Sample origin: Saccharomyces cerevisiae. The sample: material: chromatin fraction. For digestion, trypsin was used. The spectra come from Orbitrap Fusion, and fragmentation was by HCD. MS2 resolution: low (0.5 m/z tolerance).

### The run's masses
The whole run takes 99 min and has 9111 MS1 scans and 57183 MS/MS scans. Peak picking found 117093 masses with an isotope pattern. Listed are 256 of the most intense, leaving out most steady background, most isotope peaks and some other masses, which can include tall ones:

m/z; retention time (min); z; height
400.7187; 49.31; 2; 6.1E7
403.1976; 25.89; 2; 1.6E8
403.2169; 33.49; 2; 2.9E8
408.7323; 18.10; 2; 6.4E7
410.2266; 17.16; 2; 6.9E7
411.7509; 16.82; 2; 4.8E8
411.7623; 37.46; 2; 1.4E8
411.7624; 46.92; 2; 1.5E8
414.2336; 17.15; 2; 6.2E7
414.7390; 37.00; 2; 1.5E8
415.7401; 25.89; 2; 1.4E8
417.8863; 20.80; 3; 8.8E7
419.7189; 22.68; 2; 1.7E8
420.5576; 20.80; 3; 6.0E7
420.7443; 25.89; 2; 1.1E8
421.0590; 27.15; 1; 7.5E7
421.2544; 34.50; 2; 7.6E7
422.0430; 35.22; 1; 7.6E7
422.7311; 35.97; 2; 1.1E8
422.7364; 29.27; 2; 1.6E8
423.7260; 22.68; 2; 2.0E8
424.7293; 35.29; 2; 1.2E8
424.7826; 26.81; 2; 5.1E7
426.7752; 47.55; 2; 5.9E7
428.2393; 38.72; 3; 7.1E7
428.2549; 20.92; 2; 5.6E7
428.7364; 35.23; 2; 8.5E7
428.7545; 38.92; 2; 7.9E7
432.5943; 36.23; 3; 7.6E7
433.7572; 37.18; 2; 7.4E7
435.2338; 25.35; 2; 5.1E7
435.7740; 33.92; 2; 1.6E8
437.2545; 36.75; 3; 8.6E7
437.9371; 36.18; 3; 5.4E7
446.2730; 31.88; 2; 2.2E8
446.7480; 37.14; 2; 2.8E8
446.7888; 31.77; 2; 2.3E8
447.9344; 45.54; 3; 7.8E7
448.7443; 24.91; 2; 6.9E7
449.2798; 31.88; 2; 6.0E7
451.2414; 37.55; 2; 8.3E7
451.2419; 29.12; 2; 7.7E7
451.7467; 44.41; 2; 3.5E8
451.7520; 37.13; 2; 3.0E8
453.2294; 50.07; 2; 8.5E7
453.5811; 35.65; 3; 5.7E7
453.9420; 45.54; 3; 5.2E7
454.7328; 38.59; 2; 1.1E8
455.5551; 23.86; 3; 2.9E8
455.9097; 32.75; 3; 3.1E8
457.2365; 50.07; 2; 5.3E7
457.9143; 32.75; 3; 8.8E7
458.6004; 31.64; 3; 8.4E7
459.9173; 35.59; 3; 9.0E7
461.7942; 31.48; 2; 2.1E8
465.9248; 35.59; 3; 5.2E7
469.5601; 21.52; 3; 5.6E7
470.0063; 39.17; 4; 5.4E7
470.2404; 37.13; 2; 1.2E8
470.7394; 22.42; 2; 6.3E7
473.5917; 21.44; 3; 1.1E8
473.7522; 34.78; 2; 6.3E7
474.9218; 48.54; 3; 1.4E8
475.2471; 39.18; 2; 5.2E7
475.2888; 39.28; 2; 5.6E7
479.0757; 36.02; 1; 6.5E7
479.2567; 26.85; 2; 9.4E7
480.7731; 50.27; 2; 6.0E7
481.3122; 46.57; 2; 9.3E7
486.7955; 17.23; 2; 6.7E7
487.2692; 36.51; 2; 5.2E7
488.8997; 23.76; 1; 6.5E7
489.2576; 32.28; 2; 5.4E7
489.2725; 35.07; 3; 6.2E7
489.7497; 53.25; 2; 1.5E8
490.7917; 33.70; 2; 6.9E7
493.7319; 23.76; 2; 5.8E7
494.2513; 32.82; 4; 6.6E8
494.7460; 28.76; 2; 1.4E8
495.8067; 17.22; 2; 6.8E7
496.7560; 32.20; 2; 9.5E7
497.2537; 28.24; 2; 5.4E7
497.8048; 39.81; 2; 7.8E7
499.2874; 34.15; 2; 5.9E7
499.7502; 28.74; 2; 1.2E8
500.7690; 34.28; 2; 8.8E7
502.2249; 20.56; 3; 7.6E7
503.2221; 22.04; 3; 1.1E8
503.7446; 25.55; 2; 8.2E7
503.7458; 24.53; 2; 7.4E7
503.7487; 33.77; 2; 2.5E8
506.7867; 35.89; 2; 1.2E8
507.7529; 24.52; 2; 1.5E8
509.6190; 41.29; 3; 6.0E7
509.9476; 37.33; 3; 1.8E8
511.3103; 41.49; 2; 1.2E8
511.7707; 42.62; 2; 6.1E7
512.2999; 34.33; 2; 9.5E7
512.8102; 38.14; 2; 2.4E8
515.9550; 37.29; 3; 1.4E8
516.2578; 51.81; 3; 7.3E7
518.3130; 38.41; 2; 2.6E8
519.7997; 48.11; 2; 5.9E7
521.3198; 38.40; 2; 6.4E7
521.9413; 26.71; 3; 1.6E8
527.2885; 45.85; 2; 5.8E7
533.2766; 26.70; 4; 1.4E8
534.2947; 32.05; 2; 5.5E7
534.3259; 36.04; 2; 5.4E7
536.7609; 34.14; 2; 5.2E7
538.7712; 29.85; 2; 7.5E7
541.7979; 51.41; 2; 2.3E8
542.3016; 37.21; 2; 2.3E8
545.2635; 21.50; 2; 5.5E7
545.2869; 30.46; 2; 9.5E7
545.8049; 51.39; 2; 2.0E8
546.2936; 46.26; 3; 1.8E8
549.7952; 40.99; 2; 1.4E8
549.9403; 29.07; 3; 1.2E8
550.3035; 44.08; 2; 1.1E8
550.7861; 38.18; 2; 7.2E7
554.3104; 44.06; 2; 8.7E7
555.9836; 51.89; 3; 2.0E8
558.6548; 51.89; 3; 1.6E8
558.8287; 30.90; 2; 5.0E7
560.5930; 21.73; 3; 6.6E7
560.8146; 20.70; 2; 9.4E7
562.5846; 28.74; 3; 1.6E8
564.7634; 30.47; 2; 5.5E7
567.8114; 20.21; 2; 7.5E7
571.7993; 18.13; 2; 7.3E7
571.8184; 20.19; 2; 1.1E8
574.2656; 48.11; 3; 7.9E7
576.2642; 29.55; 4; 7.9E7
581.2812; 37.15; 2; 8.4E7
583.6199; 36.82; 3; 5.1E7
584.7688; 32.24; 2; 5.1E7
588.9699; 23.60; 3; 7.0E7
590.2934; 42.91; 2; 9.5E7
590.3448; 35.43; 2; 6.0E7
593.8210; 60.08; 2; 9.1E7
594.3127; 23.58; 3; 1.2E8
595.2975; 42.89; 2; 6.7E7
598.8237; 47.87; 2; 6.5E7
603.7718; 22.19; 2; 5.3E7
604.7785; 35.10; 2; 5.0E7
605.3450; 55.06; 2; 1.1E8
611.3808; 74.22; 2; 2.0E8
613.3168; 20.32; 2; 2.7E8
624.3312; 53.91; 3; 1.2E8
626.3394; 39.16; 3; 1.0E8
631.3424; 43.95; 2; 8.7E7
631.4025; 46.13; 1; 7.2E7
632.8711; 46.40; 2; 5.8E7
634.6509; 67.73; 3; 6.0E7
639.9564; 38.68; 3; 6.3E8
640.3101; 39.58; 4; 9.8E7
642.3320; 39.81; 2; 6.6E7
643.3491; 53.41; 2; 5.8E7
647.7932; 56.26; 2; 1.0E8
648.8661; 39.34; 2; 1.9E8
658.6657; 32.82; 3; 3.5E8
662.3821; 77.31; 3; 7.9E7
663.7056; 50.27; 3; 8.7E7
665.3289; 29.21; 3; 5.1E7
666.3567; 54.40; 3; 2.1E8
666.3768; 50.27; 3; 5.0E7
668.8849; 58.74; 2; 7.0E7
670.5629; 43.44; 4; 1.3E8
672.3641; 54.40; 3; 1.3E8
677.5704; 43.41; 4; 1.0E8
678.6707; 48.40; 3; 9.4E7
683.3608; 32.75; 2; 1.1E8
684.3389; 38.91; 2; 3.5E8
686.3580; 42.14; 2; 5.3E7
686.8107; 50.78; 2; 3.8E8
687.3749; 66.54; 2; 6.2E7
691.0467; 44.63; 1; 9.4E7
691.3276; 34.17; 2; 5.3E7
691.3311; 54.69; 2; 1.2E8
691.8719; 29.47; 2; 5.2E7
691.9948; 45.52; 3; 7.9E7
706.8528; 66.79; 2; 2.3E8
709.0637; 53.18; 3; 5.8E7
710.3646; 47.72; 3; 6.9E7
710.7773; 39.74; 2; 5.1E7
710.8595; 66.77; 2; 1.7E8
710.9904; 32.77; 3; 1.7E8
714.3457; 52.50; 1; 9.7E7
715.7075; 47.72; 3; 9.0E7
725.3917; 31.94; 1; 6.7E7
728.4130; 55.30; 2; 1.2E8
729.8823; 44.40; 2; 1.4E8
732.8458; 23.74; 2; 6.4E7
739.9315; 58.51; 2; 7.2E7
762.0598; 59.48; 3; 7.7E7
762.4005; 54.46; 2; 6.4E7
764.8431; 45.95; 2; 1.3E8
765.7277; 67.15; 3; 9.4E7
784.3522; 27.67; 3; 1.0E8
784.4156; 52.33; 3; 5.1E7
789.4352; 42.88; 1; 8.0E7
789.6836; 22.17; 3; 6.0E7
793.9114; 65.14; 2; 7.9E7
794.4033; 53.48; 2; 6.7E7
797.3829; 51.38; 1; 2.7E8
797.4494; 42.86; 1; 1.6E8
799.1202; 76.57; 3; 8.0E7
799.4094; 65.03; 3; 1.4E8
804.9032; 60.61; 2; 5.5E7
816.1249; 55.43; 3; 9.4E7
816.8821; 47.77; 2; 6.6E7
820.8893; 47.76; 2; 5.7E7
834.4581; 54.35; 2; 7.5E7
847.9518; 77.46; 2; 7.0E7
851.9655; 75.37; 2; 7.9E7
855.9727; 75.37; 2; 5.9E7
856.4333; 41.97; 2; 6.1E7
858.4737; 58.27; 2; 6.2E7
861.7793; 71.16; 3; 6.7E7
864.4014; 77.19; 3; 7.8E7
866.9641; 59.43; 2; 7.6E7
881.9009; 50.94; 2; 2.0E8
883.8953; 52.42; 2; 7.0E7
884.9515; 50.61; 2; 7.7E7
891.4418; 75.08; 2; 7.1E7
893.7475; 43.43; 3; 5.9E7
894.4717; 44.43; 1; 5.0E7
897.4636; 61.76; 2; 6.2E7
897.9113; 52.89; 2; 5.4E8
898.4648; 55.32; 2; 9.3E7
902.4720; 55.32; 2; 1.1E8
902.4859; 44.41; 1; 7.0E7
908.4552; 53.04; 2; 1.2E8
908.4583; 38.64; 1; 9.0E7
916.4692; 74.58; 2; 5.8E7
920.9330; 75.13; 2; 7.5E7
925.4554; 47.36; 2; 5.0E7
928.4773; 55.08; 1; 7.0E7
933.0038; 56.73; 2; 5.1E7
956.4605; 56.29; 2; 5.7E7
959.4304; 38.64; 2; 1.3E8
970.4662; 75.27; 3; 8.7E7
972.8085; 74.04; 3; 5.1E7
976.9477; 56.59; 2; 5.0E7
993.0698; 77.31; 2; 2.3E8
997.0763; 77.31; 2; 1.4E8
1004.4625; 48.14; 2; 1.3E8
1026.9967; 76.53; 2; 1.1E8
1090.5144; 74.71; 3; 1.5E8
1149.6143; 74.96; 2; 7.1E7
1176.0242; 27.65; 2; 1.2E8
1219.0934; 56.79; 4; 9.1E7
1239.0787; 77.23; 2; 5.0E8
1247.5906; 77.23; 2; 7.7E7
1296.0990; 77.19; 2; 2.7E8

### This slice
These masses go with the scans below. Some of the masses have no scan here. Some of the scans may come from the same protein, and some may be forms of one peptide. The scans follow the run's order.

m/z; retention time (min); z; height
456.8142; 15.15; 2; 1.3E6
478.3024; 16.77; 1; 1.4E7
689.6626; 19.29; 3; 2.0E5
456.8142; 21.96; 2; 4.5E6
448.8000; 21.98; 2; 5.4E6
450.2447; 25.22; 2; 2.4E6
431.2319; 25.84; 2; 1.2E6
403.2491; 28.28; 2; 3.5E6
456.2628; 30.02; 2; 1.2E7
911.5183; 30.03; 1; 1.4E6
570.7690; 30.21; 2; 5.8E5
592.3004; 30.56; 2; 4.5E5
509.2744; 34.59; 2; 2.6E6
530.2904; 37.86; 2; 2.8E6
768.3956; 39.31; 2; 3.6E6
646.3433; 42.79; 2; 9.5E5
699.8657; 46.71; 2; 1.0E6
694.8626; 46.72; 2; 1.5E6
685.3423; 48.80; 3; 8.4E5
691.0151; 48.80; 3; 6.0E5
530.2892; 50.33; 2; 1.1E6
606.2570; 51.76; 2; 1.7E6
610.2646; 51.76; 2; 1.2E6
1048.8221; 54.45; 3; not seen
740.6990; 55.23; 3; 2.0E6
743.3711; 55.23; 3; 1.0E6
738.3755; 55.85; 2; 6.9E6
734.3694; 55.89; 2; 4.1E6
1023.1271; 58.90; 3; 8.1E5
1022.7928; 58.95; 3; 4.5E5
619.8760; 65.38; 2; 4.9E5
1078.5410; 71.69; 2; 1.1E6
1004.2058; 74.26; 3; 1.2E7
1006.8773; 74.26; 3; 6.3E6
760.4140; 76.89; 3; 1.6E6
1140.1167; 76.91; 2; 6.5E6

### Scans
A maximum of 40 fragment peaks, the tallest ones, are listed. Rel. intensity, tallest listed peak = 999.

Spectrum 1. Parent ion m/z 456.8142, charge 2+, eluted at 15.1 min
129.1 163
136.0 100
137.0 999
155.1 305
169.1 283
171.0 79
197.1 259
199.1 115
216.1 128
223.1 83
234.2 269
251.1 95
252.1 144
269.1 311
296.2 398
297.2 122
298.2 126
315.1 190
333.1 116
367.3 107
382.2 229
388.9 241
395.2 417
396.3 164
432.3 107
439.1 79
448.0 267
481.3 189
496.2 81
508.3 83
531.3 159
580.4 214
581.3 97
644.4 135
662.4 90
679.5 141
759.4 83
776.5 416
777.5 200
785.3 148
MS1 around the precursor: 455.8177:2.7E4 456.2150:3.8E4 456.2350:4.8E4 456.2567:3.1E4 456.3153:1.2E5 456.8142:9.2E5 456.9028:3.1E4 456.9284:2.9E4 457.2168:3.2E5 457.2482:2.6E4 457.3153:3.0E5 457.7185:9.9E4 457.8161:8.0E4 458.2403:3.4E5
Ion assignments:
155.1 y1
396.3 y4
679.5 y7
776.5 y8
388.9 y8^2+
234.2 b2
137.0 y1-18
662.4 y7-17
216.1 b2-18
448.0 precursor-18^2+
777.5 y8 isotope
Suggested sequence: K[Label:13C(6)15N(2)]PIGLIGAK[Label:13C(6)15N(2)] (prob. 0.98)
Source protein: Ribosome-associated complex subunit SSZ1 (SSZ1, P38788)

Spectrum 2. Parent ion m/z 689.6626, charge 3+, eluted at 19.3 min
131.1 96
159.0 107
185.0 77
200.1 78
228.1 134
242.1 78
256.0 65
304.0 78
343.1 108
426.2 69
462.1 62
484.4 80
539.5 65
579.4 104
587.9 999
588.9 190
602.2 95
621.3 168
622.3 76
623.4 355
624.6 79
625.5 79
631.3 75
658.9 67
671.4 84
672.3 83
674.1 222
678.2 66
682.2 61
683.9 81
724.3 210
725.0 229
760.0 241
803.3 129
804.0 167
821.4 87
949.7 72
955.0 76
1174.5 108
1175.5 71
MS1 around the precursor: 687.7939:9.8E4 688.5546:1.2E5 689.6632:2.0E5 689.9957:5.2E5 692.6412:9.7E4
Ion assignments:
185.0 y1
242.1 y2
484.4 y4
621.3 y5
821.4 y7
539.5 y10^2+
1174.5 y11
587.9 y11^2+
623.4 y12^2+
674.1 y13^2+
760.0 y15^2+
803.3 y16^2+
955.0 y19^2+
159.0 b2
462.1 b5
228.1 b3-18
343.1 b4-18
602.2 b7-18
131.1 a2
724.3 y14^2+ or b16^2+
683.9 precursor-18^3+
622.3 y5 isotope
1175.5 y11 isotope
Suggested sequence: GTSDTSATTAPGAQTVHNQGR[Label:13C(6)15N(4)] (prob. 0.99)
Source protein: Protein SAN1 (SAN1, P22470)

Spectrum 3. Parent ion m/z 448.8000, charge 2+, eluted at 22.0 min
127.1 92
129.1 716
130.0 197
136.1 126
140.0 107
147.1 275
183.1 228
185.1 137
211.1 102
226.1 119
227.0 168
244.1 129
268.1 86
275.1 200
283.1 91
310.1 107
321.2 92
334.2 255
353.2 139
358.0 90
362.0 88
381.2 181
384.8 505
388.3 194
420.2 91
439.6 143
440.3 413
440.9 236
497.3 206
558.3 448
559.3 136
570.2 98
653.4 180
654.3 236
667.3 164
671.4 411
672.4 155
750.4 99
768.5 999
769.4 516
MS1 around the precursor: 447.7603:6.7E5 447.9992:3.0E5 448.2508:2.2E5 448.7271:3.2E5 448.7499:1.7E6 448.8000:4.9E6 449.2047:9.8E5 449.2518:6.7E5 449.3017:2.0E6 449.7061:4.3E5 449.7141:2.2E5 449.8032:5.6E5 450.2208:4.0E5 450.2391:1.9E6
Ion assignments:
147.1 y1
275.1 y3
388.3 y4
558.3 y6
671.4 y7
768.5 y8
384.8 y8^2+
226.1 b2
750.4 b8
129.1 y1-18
321.2 b3-18
440.3 precursor-18^2+
559.3 y6 isotope
672.4 y7 isotope
769.4 y8 isotope
Suggested sequence: KPIGLIGAK (prob. 0.99)
Source protein: Ribosome-associated complex subunit SSZ1 (SSZ1, P38788)

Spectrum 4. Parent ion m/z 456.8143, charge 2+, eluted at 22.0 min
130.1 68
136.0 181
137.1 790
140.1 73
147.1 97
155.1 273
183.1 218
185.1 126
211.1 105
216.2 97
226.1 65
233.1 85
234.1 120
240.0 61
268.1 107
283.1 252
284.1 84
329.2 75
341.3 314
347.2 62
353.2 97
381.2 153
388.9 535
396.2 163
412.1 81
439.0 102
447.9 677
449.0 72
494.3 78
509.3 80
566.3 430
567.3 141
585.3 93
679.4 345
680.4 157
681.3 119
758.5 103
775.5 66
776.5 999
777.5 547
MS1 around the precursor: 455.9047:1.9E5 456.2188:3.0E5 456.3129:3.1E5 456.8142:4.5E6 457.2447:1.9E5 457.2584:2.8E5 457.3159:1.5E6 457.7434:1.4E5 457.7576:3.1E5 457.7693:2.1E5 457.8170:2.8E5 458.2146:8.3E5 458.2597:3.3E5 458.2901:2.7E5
Same precursor as scan 1, but 7 min later. The peaks in common include that scan's b2, y1, y4, y7, y8 and y8^2+.
Ion assignments:
155.1 y1
226.1 y2
283.1 y3
396.2 y4
509.3 y5
566.3 y6
679.4 y7
776.5 y8
388.9 y8^2+
234.1 b2
347.2 b3
758.5 b8
137.1 y1-18
216.2 b2-18
329.2 b3-18
447.9 precursor-18^2+
567.3 y6 isotope
680.4 y7 isotope
777.5 y8 isotope
Suggested sequence: K[Label:13C(6)15N(2)]PIGLIGAK[Label:13C(6)15N(2)] (prob. 0.99)
Source protein: Ribosome-associated complex subunit SSZ1 (SSZ1, P38788)

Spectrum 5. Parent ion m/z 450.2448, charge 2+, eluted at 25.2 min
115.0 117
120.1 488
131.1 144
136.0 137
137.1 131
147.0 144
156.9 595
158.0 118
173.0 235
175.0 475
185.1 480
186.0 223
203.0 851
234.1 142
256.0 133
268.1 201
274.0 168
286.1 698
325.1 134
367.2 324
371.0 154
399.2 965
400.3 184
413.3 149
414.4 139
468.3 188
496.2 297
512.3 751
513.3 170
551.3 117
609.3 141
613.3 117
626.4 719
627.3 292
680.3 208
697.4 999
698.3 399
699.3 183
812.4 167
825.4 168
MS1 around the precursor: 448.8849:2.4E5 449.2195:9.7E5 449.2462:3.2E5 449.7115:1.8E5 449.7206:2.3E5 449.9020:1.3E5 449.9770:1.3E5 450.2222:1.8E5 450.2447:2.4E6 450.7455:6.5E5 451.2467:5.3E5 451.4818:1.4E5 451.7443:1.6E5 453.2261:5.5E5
Ion assignments:
185.1 y1
286.1 y2
399.2 y3
512.3 y4
626.4 y5
697.4 y6
812.4 y7
203.0 b2
274.0 b3
268.1 y2-18
609.3 y5-17
680.3 y6-17
256.0 b3-18
371.0 b4-17
175.0 a2
400.3 y3 isotope
513.3 y4 isotope
627.3 y5 isotope
698.3 y6 isotope
Suggested sequence: SDANLITR[Label:13C(6)15N(4)] (prob. 0.99)
Source protein: Homoserine kinase (THR1, P17423)

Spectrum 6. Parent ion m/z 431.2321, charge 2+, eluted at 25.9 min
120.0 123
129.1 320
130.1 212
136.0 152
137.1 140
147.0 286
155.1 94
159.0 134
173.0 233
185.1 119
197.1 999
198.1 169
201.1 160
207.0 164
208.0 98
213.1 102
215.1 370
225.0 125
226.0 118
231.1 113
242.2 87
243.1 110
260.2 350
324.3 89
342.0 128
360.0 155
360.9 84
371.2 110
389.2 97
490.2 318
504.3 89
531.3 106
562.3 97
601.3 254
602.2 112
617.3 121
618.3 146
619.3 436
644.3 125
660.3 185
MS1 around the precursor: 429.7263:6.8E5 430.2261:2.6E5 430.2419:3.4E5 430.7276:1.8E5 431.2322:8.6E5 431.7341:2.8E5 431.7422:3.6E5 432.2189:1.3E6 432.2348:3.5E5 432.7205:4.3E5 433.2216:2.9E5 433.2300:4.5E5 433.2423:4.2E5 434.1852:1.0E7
Ion assignments:
147.0 y1
260.2 y2
389.2 y3
490.2 y4
619.3 y5
243.1 b2
129.1 y1-18
242.2 y2-18
371.2 y3-18
601.3 y5-18
225.0 b2-18
215.1 a2
Suggested sequence: EIETELK (prob. 0.99)
Source protein: SAGA complex/transcription factor TFIID complex subunit TAF5 (TAF5, P38129)

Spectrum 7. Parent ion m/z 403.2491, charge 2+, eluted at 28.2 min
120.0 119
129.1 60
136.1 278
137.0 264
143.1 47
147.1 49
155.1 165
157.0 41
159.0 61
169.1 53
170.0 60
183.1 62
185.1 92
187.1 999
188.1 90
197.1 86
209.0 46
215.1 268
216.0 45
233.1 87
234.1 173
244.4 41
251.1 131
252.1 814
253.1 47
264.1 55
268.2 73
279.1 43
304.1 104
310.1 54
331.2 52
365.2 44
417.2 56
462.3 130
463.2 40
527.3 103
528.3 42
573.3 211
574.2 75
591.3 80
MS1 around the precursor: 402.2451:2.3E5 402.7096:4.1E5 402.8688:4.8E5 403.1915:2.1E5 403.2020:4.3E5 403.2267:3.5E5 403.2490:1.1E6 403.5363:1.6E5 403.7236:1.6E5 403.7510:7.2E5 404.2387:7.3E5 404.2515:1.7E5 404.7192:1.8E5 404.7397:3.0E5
Ion assignments:
155.1 y1
252.1 y2
365.2 y3
462.3 y4
591.3 y5
215.1 b2
234.1 y2-18
573.3 y5-18
197.1 b2-18
187.1 a2
463.2 y4 isotope
Suggested sequence: TLEPIPK[Label:13C(6)15N(2)] (prob. 0.99)
Source protein: Ribosome-associated complex subunit SSZ1 (SSZ1, P38788)

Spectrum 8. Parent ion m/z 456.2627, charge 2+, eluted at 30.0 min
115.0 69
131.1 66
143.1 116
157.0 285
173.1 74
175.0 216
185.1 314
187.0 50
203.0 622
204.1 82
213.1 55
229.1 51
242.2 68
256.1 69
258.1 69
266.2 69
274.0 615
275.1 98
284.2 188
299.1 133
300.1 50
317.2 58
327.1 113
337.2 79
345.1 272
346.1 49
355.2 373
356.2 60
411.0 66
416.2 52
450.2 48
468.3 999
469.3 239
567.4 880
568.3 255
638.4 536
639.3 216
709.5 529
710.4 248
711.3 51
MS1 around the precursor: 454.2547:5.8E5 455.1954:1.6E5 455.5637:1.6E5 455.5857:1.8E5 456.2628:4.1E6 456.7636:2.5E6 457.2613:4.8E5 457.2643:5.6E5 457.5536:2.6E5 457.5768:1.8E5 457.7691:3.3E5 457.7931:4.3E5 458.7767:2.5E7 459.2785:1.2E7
Ion assignments:
185.1 y1
284.2 y2
355.2 y3
468.3 y4
567.4 y5
638.4 y6
709.5 y7
203.0 b2
274.0 b3
345.1 b4
266.2 y2-18
337.2 y3-18
450.2 y4-18
256.1 b3-18
327.1 b4-18
175.0 a2
317.2 a4
416.2 a5
356.2 y3 isotope
469.3 y4 isotope
568.3 y5 isotope
639.3 y6 isotope
710.4 y7 isotope
Suggested sequence: SDAAVIAVR[Label:13C(6)15N(4)] (prob. 0.99)
Source protein: Ribosome-associated complex subunit SSZ1 (SSZ1, P38788)

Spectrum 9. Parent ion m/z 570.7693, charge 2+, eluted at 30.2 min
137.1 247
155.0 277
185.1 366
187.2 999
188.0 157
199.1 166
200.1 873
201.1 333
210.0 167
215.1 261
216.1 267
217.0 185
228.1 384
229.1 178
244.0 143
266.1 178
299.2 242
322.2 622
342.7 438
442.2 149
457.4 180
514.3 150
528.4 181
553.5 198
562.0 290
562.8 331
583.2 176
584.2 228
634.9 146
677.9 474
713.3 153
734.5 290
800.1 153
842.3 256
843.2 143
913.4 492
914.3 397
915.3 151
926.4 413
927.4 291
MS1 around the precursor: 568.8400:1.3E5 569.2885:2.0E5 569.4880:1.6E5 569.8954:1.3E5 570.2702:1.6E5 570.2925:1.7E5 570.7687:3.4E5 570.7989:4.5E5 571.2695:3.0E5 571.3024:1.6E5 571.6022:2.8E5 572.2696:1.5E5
Ion assignments: -
Suggested sequence: unidentified

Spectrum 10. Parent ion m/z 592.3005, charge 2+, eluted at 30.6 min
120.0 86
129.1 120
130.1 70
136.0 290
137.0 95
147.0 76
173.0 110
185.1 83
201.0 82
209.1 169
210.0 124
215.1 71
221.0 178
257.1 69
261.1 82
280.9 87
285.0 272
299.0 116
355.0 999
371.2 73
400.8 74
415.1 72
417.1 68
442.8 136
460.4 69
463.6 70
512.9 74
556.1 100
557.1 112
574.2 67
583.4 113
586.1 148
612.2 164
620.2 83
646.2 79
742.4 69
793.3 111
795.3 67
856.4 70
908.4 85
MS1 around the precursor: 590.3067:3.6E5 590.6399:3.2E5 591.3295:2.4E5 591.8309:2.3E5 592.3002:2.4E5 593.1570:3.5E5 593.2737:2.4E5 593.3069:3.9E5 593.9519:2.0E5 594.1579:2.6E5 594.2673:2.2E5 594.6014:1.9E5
Ion assignments:
185.1 y1
299.0 y2
556.1 y5
742.4 y7
856.4 y8
215.1 b2
280.9 y2-18
583.4 precursor-18^2+
Suggested sequence: VDINADSAVNR[Label:13C(6)15N(4)] (prob. 0.90)
Source protein: Pre-mRNA-splicing ATP-dependent RNA helicase PRP28 (PRP28, P23394)

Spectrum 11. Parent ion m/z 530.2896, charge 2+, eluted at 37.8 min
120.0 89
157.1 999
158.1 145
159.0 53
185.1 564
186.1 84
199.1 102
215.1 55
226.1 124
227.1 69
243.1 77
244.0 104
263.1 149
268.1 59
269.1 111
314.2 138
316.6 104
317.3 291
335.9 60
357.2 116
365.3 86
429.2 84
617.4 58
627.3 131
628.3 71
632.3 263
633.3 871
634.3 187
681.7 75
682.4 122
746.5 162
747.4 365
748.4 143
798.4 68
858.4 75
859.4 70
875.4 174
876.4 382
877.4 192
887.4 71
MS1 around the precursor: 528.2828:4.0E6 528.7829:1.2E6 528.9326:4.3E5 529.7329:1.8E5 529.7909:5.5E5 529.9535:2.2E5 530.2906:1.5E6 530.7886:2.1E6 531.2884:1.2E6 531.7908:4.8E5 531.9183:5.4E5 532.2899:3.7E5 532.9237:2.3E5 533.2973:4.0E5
Ion assignments:
185.1 y1
314.2 y2
633.3 b6
746.5 b7
875.4 b8
858.4 b8-17
120.0 immonium F
634.3 b6 isotope
Suggested sequence: TVGDLFLER[Label:13C(6)15N(4)] (prob. 0.85) or none of these (prob. 0.15)
Source protein: Protein arginine N-methyltransferase 2 (RMT2, Q03305)

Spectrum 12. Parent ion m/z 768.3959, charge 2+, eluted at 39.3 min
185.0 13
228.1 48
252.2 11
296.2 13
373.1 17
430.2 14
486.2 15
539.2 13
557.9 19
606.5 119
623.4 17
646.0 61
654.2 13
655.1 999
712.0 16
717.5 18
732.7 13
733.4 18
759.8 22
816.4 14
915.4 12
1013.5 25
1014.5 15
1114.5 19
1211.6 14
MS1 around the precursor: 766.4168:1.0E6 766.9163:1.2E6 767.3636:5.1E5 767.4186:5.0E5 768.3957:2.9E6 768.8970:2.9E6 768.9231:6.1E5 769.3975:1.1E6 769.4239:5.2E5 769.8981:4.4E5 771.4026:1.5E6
Ion assignments:
373.1 y3
486.2 y4
1013.5 y9
606.5 y11^2+
655.1 y12^2+
228.1 b2
646.0 y12-18^2+
1014.5 y9 isotope
Suggested sequence: INPPTGADFHITSR[Label:13C(6)15N(4)] (prob. 0.99)
Source protein: Protein MRH1 (MRH1, Q12117) (or a close relative)

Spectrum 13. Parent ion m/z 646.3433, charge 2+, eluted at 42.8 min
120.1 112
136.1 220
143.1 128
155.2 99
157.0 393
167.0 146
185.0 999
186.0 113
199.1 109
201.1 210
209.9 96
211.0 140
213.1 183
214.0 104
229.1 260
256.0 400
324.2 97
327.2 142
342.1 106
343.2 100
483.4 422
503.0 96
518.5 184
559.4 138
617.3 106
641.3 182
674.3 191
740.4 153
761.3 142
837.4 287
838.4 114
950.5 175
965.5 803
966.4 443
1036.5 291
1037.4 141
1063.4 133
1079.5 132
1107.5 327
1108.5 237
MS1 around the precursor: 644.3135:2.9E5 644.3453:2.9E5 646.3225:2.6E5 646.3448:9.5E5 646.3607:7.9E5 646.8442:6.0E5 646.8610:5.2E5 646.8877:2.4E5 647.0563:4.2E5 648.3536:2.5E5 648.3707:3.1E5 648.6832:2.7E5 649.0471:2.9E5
Ion assignments:
155.2 y1
761.3 y6
965.5 y8
483.4 y8^2+
1036.5 y9
1107.5 y10
185.0 b2
256.0 b3
327.2 b4
641.3 b7-18
157.0 a2
120.1 immonium F
136.1 immonium Y
966.4 y8 isotope
1037.4 y9 isotope
1108.5 y10 isotope
Suggested sequence: IAAAGFQDSYIK[Label:13C(6)15N(2)] (prob. 0.99)
Source protein: SAGA complex/transcription factor TFIID complex subunit TAF5 (TAF5, P38129)

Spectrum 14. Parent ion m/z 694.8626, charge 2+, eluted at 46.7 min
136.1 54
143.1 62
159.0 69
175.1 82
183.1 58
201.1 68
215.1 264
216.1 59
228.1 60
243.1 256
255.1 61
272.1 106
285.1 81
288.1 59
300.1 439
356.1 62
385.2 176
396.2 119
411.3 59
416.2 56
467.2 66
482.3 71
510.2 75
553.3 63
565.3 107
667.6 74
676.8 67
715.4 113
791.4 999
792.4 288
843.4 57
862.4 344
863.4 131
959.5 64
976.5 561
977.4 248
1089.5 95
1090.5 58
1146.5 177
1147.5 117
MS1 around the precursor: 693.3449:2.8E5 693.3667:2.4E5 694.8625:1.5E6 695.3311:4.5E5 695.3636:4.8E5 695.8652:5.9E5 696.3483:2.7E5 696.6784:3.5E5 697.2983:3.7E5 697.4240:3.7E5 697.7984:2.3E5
Ion assignments:
175.1 y1
288.1 y2
565.3 y4
791.4 y6
862.4 y7
976.5 y8
1089.5 y9
1146.5 y10
243.1 b2
300.1 b3
959.5 y8-17
510.2 b5-17
215.1 a2
272.1 a3
385.2 a4
396.2 y6^2+ or b4-17
136.1 immonium Y
792.4 y6 isotope
863.4 y7 isotope
977.4 y8 isotope
1090.5 y9 isotope
1147.5 y10 isotope
Suggested sequence: LEGLNAPENYIR (prob. 0.99)
Source protein: SAGA complex/transcription factor TFIID complex subunit TAF5 (TAF5, P38129)

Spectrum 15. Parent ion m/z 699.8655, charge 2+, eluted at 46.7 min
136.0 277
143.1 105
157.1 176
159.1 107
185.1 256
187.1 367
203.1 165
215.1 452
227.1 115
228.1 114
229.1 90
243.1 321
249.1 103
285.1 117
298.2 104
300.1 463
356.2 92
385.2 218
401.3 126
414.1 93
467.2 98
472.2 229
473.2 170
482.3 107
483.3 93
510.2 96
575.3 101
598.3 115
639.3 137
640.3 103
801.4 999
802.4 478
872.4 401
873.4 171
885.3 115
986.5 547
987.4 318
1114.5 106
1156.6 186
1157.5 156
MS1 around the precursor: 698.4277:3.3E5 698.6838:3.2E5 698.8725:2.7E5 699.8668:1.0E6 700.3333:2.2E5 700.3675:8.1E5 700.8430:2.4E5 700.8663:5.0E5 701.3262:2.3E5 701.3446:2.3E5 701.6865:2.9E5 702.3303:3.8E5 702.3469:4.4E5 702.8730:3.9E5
Relative to scan 14, the neutral mass is about 10.01 Da heavier. Shared peaks include that scan's b2 and b3. Moved by the same mass: that scan's y1 to 185.1, y2 to 298.2, y4 to 575.3, y6 to 801.4, y7 to 872.4.
Ion assignments:
185.1 y1
298.2 y2
575.3 y4
801.4 y6
401.3 y6^2+
872.4 y7
986.5 y8
1156.6 y10
243.1 b2
300.1 b3
598.3 b6
510.2 b5-17
215.1 a2
385.2 a4
136.0 immonium Y
802.4 y6 isotope
873.4 y7 isotope
987.4 y8 isotope
1157.5 y10 isotope
Suggested sequence: LEGLNAPENYIR[Label:13C(6)15N(4)] (prob. 0.99)
Source protein: SAGA complex/transcription factor TFIID complex subunit TAF5 (TAF5, P38129)

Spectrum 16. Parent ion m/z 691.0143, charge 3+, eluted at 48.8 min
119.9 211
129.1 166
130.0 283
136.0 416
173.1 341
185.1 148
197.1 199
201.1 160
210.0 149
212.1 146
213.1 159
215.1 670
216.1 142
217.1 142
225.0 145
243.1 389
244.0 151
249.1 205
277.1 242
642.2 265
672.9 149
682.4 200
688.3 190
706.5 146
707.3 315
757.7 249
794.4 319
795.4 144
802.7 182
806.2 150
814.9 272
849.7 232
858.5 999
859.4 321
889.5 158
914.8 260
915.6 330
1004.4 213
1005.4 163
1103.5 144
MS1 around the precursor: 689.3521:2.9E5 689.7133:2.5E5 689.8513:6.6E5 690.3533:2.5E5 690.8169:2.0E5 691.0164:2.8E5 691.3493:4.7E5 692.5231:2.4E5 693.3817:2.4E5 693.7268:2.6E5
Ion assignments:
707.3 y6
794.4 y7
757.7 y13^2+
814.9 y14^2+
858.5 y15^2+
914.8 y16^2+
243.1 b2
889.5 y8-18
225.0 b2-18
215.1 a2
119.9 immonium F
795.4 y7 isotope
Suggested sequence: ELISDTEFDNLSSAEVR[Label:13C(6)15N(4)]K[Label:13C(6)15N(2)] (prob. 0.90)
Source protein: Nucleolar complex-associated protein 3 (NOC3, Q07896)

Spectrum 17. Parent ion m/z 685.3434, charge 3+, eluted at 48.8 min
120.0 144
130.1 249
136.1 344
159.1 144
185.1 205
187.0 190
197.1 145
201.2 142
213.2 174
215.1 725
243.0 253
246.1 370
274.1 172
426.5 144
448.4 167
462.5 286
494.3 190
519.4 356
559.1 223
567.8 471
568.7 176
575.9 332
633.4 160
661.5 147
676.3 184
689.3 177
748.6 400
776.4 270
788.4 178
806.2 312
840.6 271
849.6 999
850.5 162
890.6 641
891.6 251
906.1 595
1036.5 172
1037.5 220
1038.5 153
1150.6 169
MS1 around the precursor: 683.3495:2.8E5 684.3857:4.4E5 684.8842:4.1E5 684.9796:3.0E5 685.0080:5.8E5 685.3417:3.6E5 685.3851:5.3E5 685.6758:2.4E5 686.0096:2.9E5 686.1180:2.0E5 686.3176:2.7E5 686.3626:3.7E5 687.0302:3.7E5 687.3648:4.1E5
Ion assignments:
689.3 y6
776.4 y7
633.4 y11^2+
748.6 y13^2+
806.2 y14^2+
849.6 y15^2+
906.1 y16^2+
243.0 b2
788.4 b7
130.1 y1-17
840.6 y15-18^2+
215.1 a2
120.0 immonium F
Suggested sequence: ELISDTEFDNLSSAEVRK with an M+1 precursor (prob. 0.90)
Source protein: Nucleolar complex-associated protein 3 (NOC3, Q07896)

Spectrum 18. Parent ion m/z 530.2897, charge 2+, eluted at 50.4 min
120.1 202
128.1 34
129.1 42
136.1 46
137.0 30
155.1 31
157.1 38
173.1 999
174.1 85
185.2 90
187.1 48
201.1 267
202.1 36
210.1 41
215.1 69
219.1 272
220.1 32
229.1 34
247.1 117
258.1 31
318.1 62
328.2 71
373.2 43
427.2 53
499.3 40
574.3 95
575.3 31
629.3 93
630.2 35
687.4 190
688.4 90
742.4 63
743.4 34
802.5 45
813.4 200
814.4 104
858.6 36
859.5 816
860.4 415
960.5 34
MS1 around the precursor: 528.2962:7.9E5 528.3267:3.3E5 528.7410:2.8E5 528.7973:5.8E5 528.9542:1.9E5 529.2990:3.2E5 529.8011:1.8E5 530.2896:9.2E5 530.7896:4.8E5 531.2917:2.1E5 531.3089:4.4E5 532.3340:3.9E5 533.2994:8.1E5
Ion assignments:
185.2 y1
427.2 y3
574.3 y4
687.4 y5
802.5 y6
859.5 y7
201.1 b2
258.1 b3
373.2 b4
173.1 a2
120.1 immonium F
575.3 y4 isotope
688.4 y5 isotope
860.4 y7 isotope
Suggested sequence: TVGDLFLER[Label:13C(6)15N(4)] (prob. 0.99)
Source protein: Protein arginine N-methyltransferase 2 (RMT2, Q03305)

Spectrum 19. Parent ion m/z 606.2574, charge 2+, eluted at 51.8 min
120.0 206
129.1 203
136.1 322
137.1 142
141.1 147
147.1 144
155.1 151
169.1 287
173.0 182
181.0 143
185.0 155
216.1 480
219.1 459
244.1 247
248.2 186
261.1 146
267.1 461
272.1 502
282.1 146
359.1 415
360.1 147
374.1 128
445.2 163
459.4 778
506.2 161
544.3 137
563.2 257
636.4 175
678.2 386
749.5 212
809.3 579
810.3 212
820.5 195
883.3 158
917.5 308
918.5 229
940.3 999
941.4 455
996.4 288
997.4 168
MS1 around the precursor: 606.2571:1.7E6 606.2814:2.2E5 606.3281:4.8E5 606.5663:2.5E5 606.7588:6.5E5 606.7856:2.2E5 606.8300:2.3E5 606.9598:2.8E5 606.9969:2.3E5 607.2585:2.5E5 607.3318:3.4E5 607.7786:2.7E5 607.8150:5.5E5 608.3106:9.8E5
Ion assignments:
147.1 y1
248.2 y2
563.2 y4
678.2 y5
809.3 y6
940.3 y7
173.0 b2
272.1 b3
129.1 y1-18
359.1 y3-18
155.1 b2-18
244.1 a3
506.2 a5
810.3 y6 isotope
941.4 y7 isotope
Suggested sequence: DGVMMDWETK (prob. 0.99)
Source protein: Protein arginine N-methyltransferase 2 (RMT2, Q03305)

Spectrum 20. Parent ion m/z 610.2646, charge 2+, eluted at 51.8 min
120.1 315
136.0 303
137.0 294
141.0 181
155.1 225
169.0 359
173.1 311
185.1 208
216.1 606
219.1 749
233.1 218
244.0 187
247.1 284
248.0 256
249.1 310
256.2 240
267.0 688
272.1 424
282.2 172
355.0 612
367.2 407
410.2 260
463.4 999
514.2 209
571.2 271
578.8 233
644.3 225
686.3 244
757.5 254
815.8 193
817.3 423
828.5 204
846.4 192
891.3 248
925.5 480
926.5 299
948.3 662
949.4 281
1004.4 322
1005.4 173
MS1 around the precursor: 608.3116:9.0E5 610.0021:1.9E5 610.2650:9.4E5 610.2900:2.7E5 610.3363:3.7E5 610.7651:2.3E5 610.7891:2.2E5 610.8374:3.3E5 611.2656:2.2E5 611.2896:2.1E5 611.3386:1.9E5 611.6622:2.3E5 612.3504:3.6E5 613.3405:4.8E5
Relative to scan 19, the neutral mass is about 8.01 Da heavier. Shared peaks include that scan's b2 and b3. Shifted by that mass: scan 19's y1 to 155.1, y2 to 256.2, y4 to 571.2, y5 to 686.3, y6 to 817.3.
Ion assignments:
155.1 y1
256.2 y2
571.2 y4
686.3 y5
817.3 y6
948.3 y7
173.1 b2
272.1 b3
367.2 y3-18
244.0 a3
949.4 y7 isotope
Suggested sequence: DGVMMDWETK[Label:13C(6)15N(2)] (prob. 0.99)
Source protein: Protein arginine N-methyltransferase 2 (RMT2, Q03305)

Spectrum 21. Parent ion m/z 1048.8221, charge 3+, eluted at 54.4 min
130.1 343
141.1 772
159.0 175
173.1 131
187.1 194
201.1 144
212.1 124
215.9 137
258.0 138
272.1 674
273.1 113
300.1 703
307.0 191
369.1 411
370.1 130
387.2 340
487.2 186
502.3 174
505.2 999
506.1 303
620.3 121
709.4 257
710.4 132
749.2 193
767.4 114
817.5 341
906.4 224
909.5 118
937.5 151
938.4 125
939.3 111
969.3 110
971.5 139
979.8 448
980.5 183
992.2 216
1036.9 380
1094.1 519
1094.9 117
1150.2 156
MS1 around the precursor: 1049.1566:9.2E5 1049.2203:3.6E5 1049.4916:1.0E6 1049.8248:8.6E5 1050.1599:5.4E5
Ion assignments:
307.0 y2
505.2 y4
620.3 y5
749.2 y6
817.5 y14^2+
979.8 y17^2+
1036.9 y18^2+
1150.2 y20^2+
300.1 b2
387.2 b3
487.2 y4-18
369.1 b3-18
272.1 a2
159.0 immonium W
370.1 b3-18 isotope
506.1 y4 isotope
Suggested sequence: IWSLDGSSLNNPNIALNNNDKDEDPTC[Carbamidomethyl]K (prob. 0.90)
Source protein: SAGA complex/transcription factor TFIID complex subunit TAF5 (TAF5, P38129)

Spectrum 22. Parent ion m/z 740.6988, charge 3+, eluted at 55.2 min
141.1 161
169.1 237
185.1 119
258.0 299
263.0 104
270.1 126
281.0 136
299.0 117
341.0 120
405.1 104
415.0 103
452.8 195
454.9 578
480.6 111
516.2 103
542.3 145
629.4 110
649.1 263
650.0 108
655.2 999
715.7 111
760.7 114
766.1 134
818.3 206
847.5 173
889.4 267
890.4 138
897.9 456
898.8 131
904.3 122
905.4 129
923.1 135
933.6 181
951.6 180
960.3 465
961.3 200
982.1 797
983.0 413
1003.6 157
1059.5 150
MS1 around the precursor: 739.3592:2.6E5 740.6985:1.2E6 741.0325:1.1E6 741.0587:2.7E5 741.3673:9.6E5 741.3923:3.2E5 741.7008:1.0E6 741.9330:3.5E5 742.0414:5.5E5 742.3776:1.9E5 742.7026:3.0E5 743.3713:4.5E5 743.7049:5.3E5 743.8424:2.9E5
Ion assignments:
405.1 y3
542.3 y4
818.3 y6
889.4 y7
960.3 y8
480.6 y8^2+
1059.5 y9
715.7 y12^2+
766.1 y13^2+
847.5 y14^2+
897.9 y15^2+
933.6 y16^2+
982.1 y17^2+
655.2 y17^3+
258.0 b3
904.3 b9
890.4 y7 isotope
961.3 y8 isotope
Suggested sequence: SGIPATYTLEQVAAFEHEEK (prob. 0.99)
Source protein: Protein arginine N-methyltransferase 2 (RMT2, Q03305)

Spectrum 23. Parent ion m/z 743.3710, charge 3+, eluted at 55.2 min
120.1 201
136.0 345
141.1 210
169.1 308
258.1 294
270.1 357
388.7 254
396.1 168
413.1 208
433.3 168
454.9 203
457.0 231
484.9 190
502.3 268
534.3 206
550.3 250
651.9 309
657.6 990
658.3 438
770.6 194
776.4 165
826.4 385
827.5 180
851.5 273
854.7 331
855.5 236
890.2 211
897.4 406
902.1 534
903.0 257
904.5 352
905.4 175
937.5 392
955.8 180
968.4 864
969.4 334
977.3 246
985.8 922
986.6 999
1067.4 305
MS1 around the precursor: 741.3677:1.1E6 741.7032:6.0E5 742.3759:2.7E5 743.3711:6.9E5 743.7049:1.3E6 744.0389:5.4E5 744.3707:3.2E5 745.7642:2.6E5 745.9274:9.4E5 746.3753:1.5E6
Relative to scan 22, the neutral mass is about 8.02 Da heavier. Recurring here: that scan's b3 and b9. Moved by the same mass: scan 22's y3 to 413.1, y4 to 550.3, y6 to 826.4, y7 to 897.4, y8 to 968.4.
Ion assignments:
413.1 y3
550.3 y4
826.4 y6
897.4 y7
968.4 y8
484.9 y8^2+
1067.4 y9
534.3 y9^2+
851.5 y14^2+
902.1 y15^2+
937.5 y16^2+
985.8 y17^2+
258.1 b3
904.5 b9
396.1 y3-17
657.6 y17^3+ or b13-18^2+
120.1 immonium F
136.0 immonium Y
827.5 y6 isotope
905.4 b9 isotope
969.4 y8 isotope
Suggested sequence: SGIPATYTLEQVAAFEHEEK[Label:13C(6)15N(2)] (prob. 0.99)
Source protein: Protein arginine N-methyltransferase 2 (RMT2, Q03305)

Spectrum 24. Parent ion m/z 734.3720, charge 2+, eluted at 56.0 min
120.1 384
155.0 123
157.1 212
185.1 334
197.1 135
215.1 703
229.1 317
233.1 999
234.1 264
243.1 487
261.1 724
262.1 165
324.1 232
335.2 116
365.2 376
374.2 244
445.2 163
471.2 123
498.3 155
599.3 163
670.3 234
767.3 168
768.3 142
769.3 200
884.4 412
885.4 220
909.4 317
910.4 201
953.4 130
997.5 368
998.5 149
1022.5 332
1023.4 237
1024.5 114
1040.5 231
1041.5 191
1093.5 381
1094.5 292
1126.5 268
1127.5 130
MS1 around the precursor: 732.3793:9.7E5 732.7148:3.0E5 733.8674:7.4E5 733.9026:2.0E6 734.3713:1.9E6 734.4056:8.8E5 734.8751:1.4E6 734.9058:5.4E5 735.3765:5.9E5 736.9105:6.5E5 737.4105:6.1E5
Ion assignments:
335.2 y3
498.3 y4
599.3 y5
670.3 y6
769.3 y7
884.4 y8
997.5 y9
1126.5 y10
243.1 b2
471.2 b4
261.1 y2-17
324.1 b3-18
215.1 a2
885.4 y8 isotope
998.5 y9 isotope
1127.5 y10 isotope
Suggested sequence: EIVEIDVATYGMK (prob. 0.99)
Source protein: Protein arginine N-methyltransferase 2 (RMT2, Q03305)

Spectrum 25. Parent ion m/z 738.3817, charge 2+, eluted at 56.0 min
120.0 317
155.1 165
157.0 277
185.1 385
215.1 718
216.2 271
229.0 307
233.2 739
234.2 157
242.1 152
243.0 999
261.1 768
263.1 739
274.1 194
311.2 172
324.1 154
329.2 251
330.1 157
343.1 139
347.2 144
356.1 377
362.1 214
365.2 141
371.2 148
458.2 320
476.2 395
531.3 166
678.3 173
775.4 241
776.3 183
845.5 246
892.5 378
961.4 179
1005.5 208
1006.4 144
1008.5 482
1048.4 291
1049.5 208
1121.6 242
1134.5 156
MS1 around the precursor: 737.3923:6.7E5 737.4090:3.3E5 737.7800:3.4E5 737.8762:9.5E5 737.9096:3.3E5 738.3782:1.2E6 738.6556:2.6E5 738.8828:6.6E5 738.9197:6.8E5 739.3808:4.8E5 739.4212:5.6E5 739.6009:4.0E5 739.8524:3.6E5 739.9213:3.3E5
Compared with scan 24, the neutral mass is about 8.02 Da heavier. Recurring here: scan 24's b2. Shifted by that mass: that scan's y3 to 343.1, y6 to 678.3, y8 to 892.5, y9 to 1005.5, y10 to 1134.5.
Ion assignments:
155.1 y1
343.1 y3
678.3 y6
892.5 y8
1005.5 y9
1134.5 y10
243.0 b2
324.1 b3-18
215.1 a2
1006.4 y9 isotope
Suggested sequence: EIVEIDVATYGMK[Label:13C(6)15N(2)] (prob. 0.99)
Source protein: Protein arginine N-methyltransferase 2 (RMT2, Q03305)

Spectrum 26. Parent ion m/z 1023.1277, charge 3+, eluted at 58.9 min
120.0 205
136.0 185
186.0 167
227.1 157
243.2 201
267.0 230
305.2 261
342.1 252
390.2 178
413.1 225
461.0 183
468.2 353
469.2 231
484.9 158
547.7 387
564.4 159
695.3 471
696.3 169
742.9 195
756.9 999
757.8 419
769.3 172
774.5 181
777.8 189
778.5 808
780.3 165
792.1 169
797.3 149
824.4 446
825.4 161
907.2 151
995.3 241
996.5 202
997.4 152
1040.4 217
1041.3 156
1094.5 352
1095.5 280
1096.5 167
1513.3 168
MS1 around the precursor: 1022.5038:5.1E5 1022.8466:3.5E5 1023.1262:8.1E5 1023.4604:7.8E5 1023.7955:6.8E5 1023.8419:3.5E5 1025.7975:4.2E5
Ion assignments:
305.2 y3
468.2 y4
1040.4 y9
756.9 y13^2+
792.1 y14^2+
267.0 b2
695.3 b6
824.4 b7
413.1 b7^2+
995.3 b9
1094.5 b10
547.7 b10^2+
777.8 b14^2+
769.3 b14-17^2+ or b14-18^2+
120.0 immonium F
136.0 immonium Y
696.3 b6 isotope
825.4 b7 isotope
1041.3 y9 isotope
1095.5 b10 isotope
Suggested sequence: HEDSLLEGNVFQNAPEDMDENTIYSAK with an M+1 precursor (prob. 0.85) or none of these (prob. 0.15)
Source protein: Nucleolar complex-associated protein 3 (NOC3, Q07896)

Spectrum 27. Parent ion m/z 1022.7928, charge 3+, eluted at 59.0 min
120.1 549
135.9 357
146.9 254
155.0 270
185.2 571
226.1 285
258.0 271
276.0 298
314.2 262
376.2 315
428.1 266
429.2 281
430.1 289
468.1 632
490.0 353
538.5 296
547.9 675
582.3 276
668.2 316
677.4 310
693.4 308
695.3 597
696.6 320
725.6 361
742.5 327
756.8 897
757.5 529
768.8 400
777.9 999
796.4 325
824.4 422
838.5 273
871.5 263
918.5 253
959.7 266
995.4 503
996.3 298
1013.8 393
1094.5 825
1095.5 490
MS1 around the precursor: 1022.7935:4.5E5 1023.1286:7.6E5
Ion assignments:
146.9 y1
468.1 y4
796.4 y7
756.8 y13^2+
582.3 b5
695.3 b6
824.4 b7
995.4 b9
1094.5 b10
547.9 b10^2+
742.5 b13^2+
777.9 b14^2+
1013.8 b18^2+
768.8 b14-18^2+
120.1 immonium F
135.9 immonium Y
996.3 b9 isotope
1095.5 b10 isotope
Suggested sequence: HEDSLLEGNVFQNAPEDMDENTIYSAK (prob. 0.90)
Source protein: Nucleolar complex-associated protein 3 (NOC3, Q07896)

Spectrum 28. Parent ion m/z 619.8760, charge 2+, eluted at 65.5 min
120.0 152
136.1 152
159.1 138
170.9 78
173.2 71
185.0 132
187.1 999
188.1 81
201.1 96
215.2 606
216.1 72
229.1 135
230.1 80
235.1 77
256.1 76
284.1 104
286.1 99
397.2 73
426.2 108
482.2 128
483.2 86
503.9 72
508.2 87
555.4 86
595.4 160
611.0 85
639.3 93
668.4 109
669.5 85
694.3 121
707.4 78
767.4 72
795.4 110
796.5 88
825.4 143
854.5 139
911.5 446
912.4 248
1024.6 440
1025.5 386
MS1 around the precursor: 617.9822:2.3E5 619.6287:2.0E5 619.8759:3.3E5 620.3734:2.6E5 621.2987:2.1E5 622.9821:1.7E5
Ion assignments:
256.1 y2
426.2 y4
555.4 y5
668.4 y6
767.4 y7
854.5 y8
911.5 y9
1024.6 y10
215.2 b2
503.9 y10-18^2+
795.4 b8-18
187.1 a2
611.0 precursor-18^2+
912.4 y9 isotope
Suggested sequence: TLIGSVLEGLTK[Label:13C(6)15N(2)] (prob. 0.99)
Source protein: Nucleolar complex-associated protein 3 (NOC3, Q07896)

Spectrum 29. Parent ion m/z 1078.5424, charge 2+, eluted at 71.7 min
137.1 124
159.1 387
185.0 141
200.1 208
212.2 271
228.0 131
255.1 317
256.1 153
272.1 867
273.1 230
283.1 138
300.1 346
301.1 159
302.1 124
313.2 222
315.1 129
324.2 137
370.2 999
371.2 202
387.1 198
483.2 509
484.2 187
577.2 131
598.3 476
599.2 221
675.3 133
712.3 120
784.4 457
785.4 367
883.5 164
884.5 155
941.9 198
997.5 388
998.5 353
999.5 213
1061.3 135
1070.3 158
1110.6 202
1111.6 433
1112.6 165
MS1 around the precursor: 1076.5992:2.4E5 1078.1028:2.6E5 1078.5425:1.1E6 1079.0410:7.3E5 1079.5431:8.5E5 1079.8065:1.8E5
Ion assignments:
212.2 y2
313.2 y3
370.2 y4
483.2 y5
598.3 y6
784.4 y7
883.5 y8
997.5 y9
1110.6 y10
300.1 b2
387.1 b3
137.1 y1-18
283.1 b2-17
272.1 a2
371.2 y4 isotope
484.2 y5 isotope
599.2 y6 isotope
Suggested sequence: WLSTGSEDGIINVWDIGTGK[Label:13C(6)15N(2)] (prob. 0.99)
Source protein: SAGA complex/transcription factor TFIID complex subunit TAF5 (TAF5, P38129)

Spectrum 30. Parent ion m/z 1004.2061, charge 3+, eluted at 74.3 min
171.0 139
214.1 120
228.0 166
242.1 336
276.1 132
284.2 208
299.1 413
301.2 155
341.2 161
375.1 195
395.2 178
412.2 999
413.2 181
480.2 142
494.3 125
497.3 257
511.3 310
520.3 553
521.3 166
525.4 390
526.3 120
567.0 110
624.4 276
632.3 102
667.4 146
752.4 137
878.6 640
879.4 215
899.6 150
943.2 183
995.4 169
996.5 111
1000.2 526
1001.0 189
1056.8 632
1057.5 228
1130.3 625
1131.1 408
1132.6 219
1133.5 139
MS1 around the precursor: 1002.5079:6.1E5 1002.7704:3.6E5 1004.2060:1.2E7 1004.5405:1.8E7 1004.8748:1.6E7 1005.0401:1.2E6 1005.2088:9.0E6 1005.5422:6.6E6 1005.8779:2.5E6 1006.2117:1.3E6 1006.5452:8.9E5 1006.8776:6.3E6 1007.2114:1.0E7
Ion assignments:
276.1 y2
520.3 y4
667.4 y5
995.4 y8
1132.6 y9
567.0 y9^2+
878.6 y16^2+
943.2 y17^2+
1000.2 y18^2+
1056.8 y19^2+
1130.3 y20^2+
171.0 b2
284.2 b3
412.2 b4
525.4 b5
624.4 b6
752.4 b7
899.6 b8
395.2 b4-17
413.2 b4 isotope
521.3 y4 isotope
526.3 b5 isotope
996.5 y8 isotope
1133.5 y9 isotope
Suggested sequence: IGLQIVQFINEPSAALLAHAEQFPFEK (prob. 0.99)
Source protein: Ribosome-associated complex subunit SSZ1 (SSZ1, P38788)

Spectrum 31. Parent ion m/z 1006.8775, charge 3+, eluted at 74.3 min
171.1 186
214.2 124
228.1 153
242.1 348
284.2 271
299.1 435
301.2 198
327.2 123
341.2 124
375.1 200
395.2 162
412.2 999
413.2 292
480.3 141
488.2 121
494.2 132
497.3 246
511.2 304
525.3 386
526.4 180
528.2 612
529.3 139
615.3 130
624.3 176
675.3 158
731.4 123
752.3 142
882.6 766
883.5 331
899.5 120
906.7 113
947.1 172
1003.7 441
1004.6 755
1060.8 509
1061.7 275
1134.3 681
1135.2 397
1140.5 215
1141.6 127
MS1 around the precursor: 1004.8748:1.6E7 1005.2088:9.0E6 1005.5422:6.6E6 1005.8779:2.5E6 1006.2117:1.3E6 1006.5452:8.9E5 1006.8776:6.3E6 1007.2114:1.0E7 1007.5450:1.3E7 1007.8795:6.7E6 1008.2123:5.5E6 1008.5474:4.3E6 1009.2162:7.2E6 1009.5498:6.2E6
Compared with scan 30, this peptide measures about 8.01 Da heavier. The peaks in common include that scan's b2, b4, b5, b6, b7 and b8. Shifted by that mass, divided by the ion's charge: that scan's y4 to 528.2, y5 to 675.3, y9 to 1140.5, y16^2+ to 882.6, y17^2+ to 947.1.
Ion assignments:
528.2 y4
675.3 y5
1140.5 y9
882.6 y16^2+
947.1 y17^2+
1003.7 y18^2+
1060.8 y19^2+
1134.3 y20^2+
171.1 b2
412.2 b4
525.3 b5
624.3 b6
752.3 b7
899.5 b8
511.2 y4-17
395.2 b4-17
497.3 a5
284.2 y2 or b3
526.4 b5 isotope
529.3 y4 isotope
1141.6 y9 isotope
Suggested sequence: IGLQIVQFINEPSAALLAHAEQFPFEK[Label:13C(6)15N(2)] (prob. 0.99)
Source protein: Ribosome-associated complex subunit SSZ1 (SSZ1, P38788)

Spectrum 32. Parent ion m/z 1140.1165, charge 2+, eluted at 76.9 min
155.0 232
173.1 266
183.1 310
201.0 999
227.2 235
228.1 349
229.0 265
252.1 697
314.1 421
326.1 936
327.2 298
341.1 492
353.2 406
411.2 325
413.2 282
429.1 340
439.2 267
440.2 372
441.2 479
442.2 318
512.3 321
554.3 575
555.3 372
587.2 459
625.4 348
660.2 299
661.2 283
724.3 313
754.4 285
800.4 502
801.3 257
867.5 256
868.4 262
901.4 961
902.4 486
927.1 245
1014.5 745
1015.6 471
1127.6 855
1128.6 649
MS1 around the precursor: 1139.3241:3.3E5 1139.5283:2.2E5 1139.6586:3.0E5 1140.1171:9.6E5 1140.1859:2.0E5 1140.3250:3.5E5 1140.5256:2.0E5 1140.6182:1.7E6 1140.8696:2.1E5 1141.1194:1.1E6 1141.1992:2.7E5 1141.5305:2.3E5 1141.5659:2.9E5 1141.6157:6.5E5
Ion assignments:
155.0 y1
252.1 y2
353.2 y3
587.2 y5
800.4 y8
901.4 y9
1014.5 y10
1127.6 y11
201.0 b2
314.1 b3
429.1 b4
754.4 b7
867.5 b8
868.4 y17-18^2+
183.1 b2-18
173.1 a2
801.3 y8 isotope
902.4 y9 isotope
1015.6 y10 isotope
1128.6 y11 isotope
Suggested sequence: AELDPLDIDAVLLTGGVSFTPK[Label:13C(6)15N(2)] (prob. 0.99)
Source protein: Ribosome-associated complex subunit SSZ1 (SSZ1, P38788)

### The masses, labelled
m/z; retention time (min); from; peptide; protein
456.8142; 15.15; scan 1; K[Label:13C(6)15N(2)]PIGLIGAK[Label:13C(6)15N(2)]; SSZ1
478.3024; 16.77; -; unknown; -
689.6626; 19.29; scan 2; GTSDTSATTAPGAQTVHNQGR[Label:13C(6)15N(4)]; SAN1
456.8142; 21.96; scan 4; K[Label:13C(6)15N(2)]PIGLIGAK[Label:13C(6)15N(2)]; SSZ1
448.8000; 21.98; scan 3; KPIGLIGAK; SSZ1
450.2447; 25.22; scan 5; SDANLITR[Label:13C(6)15N(4)]; THR1
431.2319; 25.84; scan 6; EIETELK; TAF5
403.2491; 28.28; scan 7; TLEPIPK[Label:13C(6)15N(2)]; SSZ1
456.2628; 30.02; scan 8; SDAAVIAVR[Label:13C(6)15N(4)]; SSZ1
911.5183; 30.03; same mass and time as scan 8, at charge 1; SDAAVIAVR[Label:13C(6)15N(4)]; SSZ1
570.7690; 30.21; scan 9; unknown; -
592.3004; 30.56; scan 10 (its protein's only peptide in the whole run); VDINADSAVNR[Label:13C(6)15N(4)]; PRP28 (rests on one peptide)
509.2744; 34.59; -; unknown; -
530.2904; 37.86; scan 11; TVGDLFLER[Label:13C(6)15N(4)]; RMT2
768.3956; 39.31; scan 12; INPPTGADFHITSR[Label:13C(6)15N(4)]; MRH1 (or a close relative)
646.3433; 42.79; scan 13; IAAAGFQDSYIK[Label:13C(6)15N(2)]; TAF5
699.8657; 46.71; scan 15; LEGLNAPENYIR[Label:13C(6)15N(4)]; TAF5
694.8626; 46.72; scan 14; LEGLNAPENYIR; TAF5
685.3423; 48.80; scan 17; ELISDTEFDNLSSAEVRK with an M+1 precursor; NOC3
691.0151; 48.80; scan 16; ELISDTEFDNLSSAEVR[Label:13C(6)15N(4)]K[Label:13C(6)15N(2)]; NOC3
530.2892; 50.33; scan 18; TVGDLFLER[Label:13C(6)15N(4)]; RMT2
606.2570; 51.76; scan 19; DGVMMDWETK; RMT2
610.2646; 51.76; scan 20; DGVMMDWETK[Label:13C(6)15N(2)]; RMT2
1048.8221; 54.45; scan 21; IWSLDGSSLNNPNIALNNNDKDEDPTC[Carbamidomethyl]K; TAF5
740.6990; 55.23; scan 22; SGIPATYTLEQVAAFEHEEK; RMT2
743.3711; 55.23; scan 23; SGIPATYTLEQVAAFEHEEK[Label:13C(6)15N(2)]; RMT2
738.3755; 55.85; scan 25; EIVEIDVATYGMK[Label:13C(6)15N(2)]; RMT2
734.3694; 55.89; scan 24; EIVEIDVATYGMK; RMT2
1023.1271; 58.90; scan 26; HEDSLLEGNVFQNAPEDMDENTIYSAK with an M+1 precursor; NOC3
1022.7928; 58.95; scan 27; HEDSLLEGNVFQNAPEDMDENTIYSAK; NOC3
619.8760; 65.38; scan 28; TLIGSVLEGLTK[Label:13C(6)15N(2)]; NOC3
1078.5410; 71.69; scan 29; WLSTGSEDGIINVWDIGTGK[Label:13C(6)15N(2)]; TAF5
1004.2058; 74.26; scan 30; IGLQIVQFINEPSAALLAHAEQFPFEK; SSZ1
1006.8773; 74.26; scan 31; IGLQIVQFINEPSAALLAHAEQFPFEK[Label:13C(6)15N(2)]; SSZ1
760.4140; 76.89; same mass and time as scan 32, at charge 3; AELDPLDIDAVLLTGGVSFTPK[Label:13C(6)15N(2)]; SSZ1
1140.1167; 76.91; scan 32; AELDPLDIDAVLLTGGVSFTPK[Label:13C(6)15N(2)]; SSZ1

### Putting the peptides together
- Scans 1, 3, 4, 7, 8, 30, 31 and 32: 5 peptides of Ribosome-associated complex subunit SSZ1 (SSZ1, P38788). These scans cover residues 164-190, 204-212, 323-344, 410-418 and 461-467 of its 538 residues.
- Scans 6, 13, 14, 15, 21 and 29: 5 peptides of SAGA complex/transcription factor TFIID complex subunit TAF5 (TAF5, P38129). These scans cover residues 143-154, 331-337, 480-519 and 665-684 of its 798 residues.
- Scans 11, 18, 19, 20, 22, 23, 24 and 25: 4 peptides of Protein arginine N-methyltransferase 2 (RMT2, Q03305). These scans cover residues 30-49, 114-122, 215-224 and 364-376 of its 412 residues.
- Scans 16, 17, 26, 27 and 28: 3 peptides of Nucleolar complex-associated protein 3 (NOC3, Q07896). These scans cover residues 21-47, 424-435 and 454-471 of its 663 residues.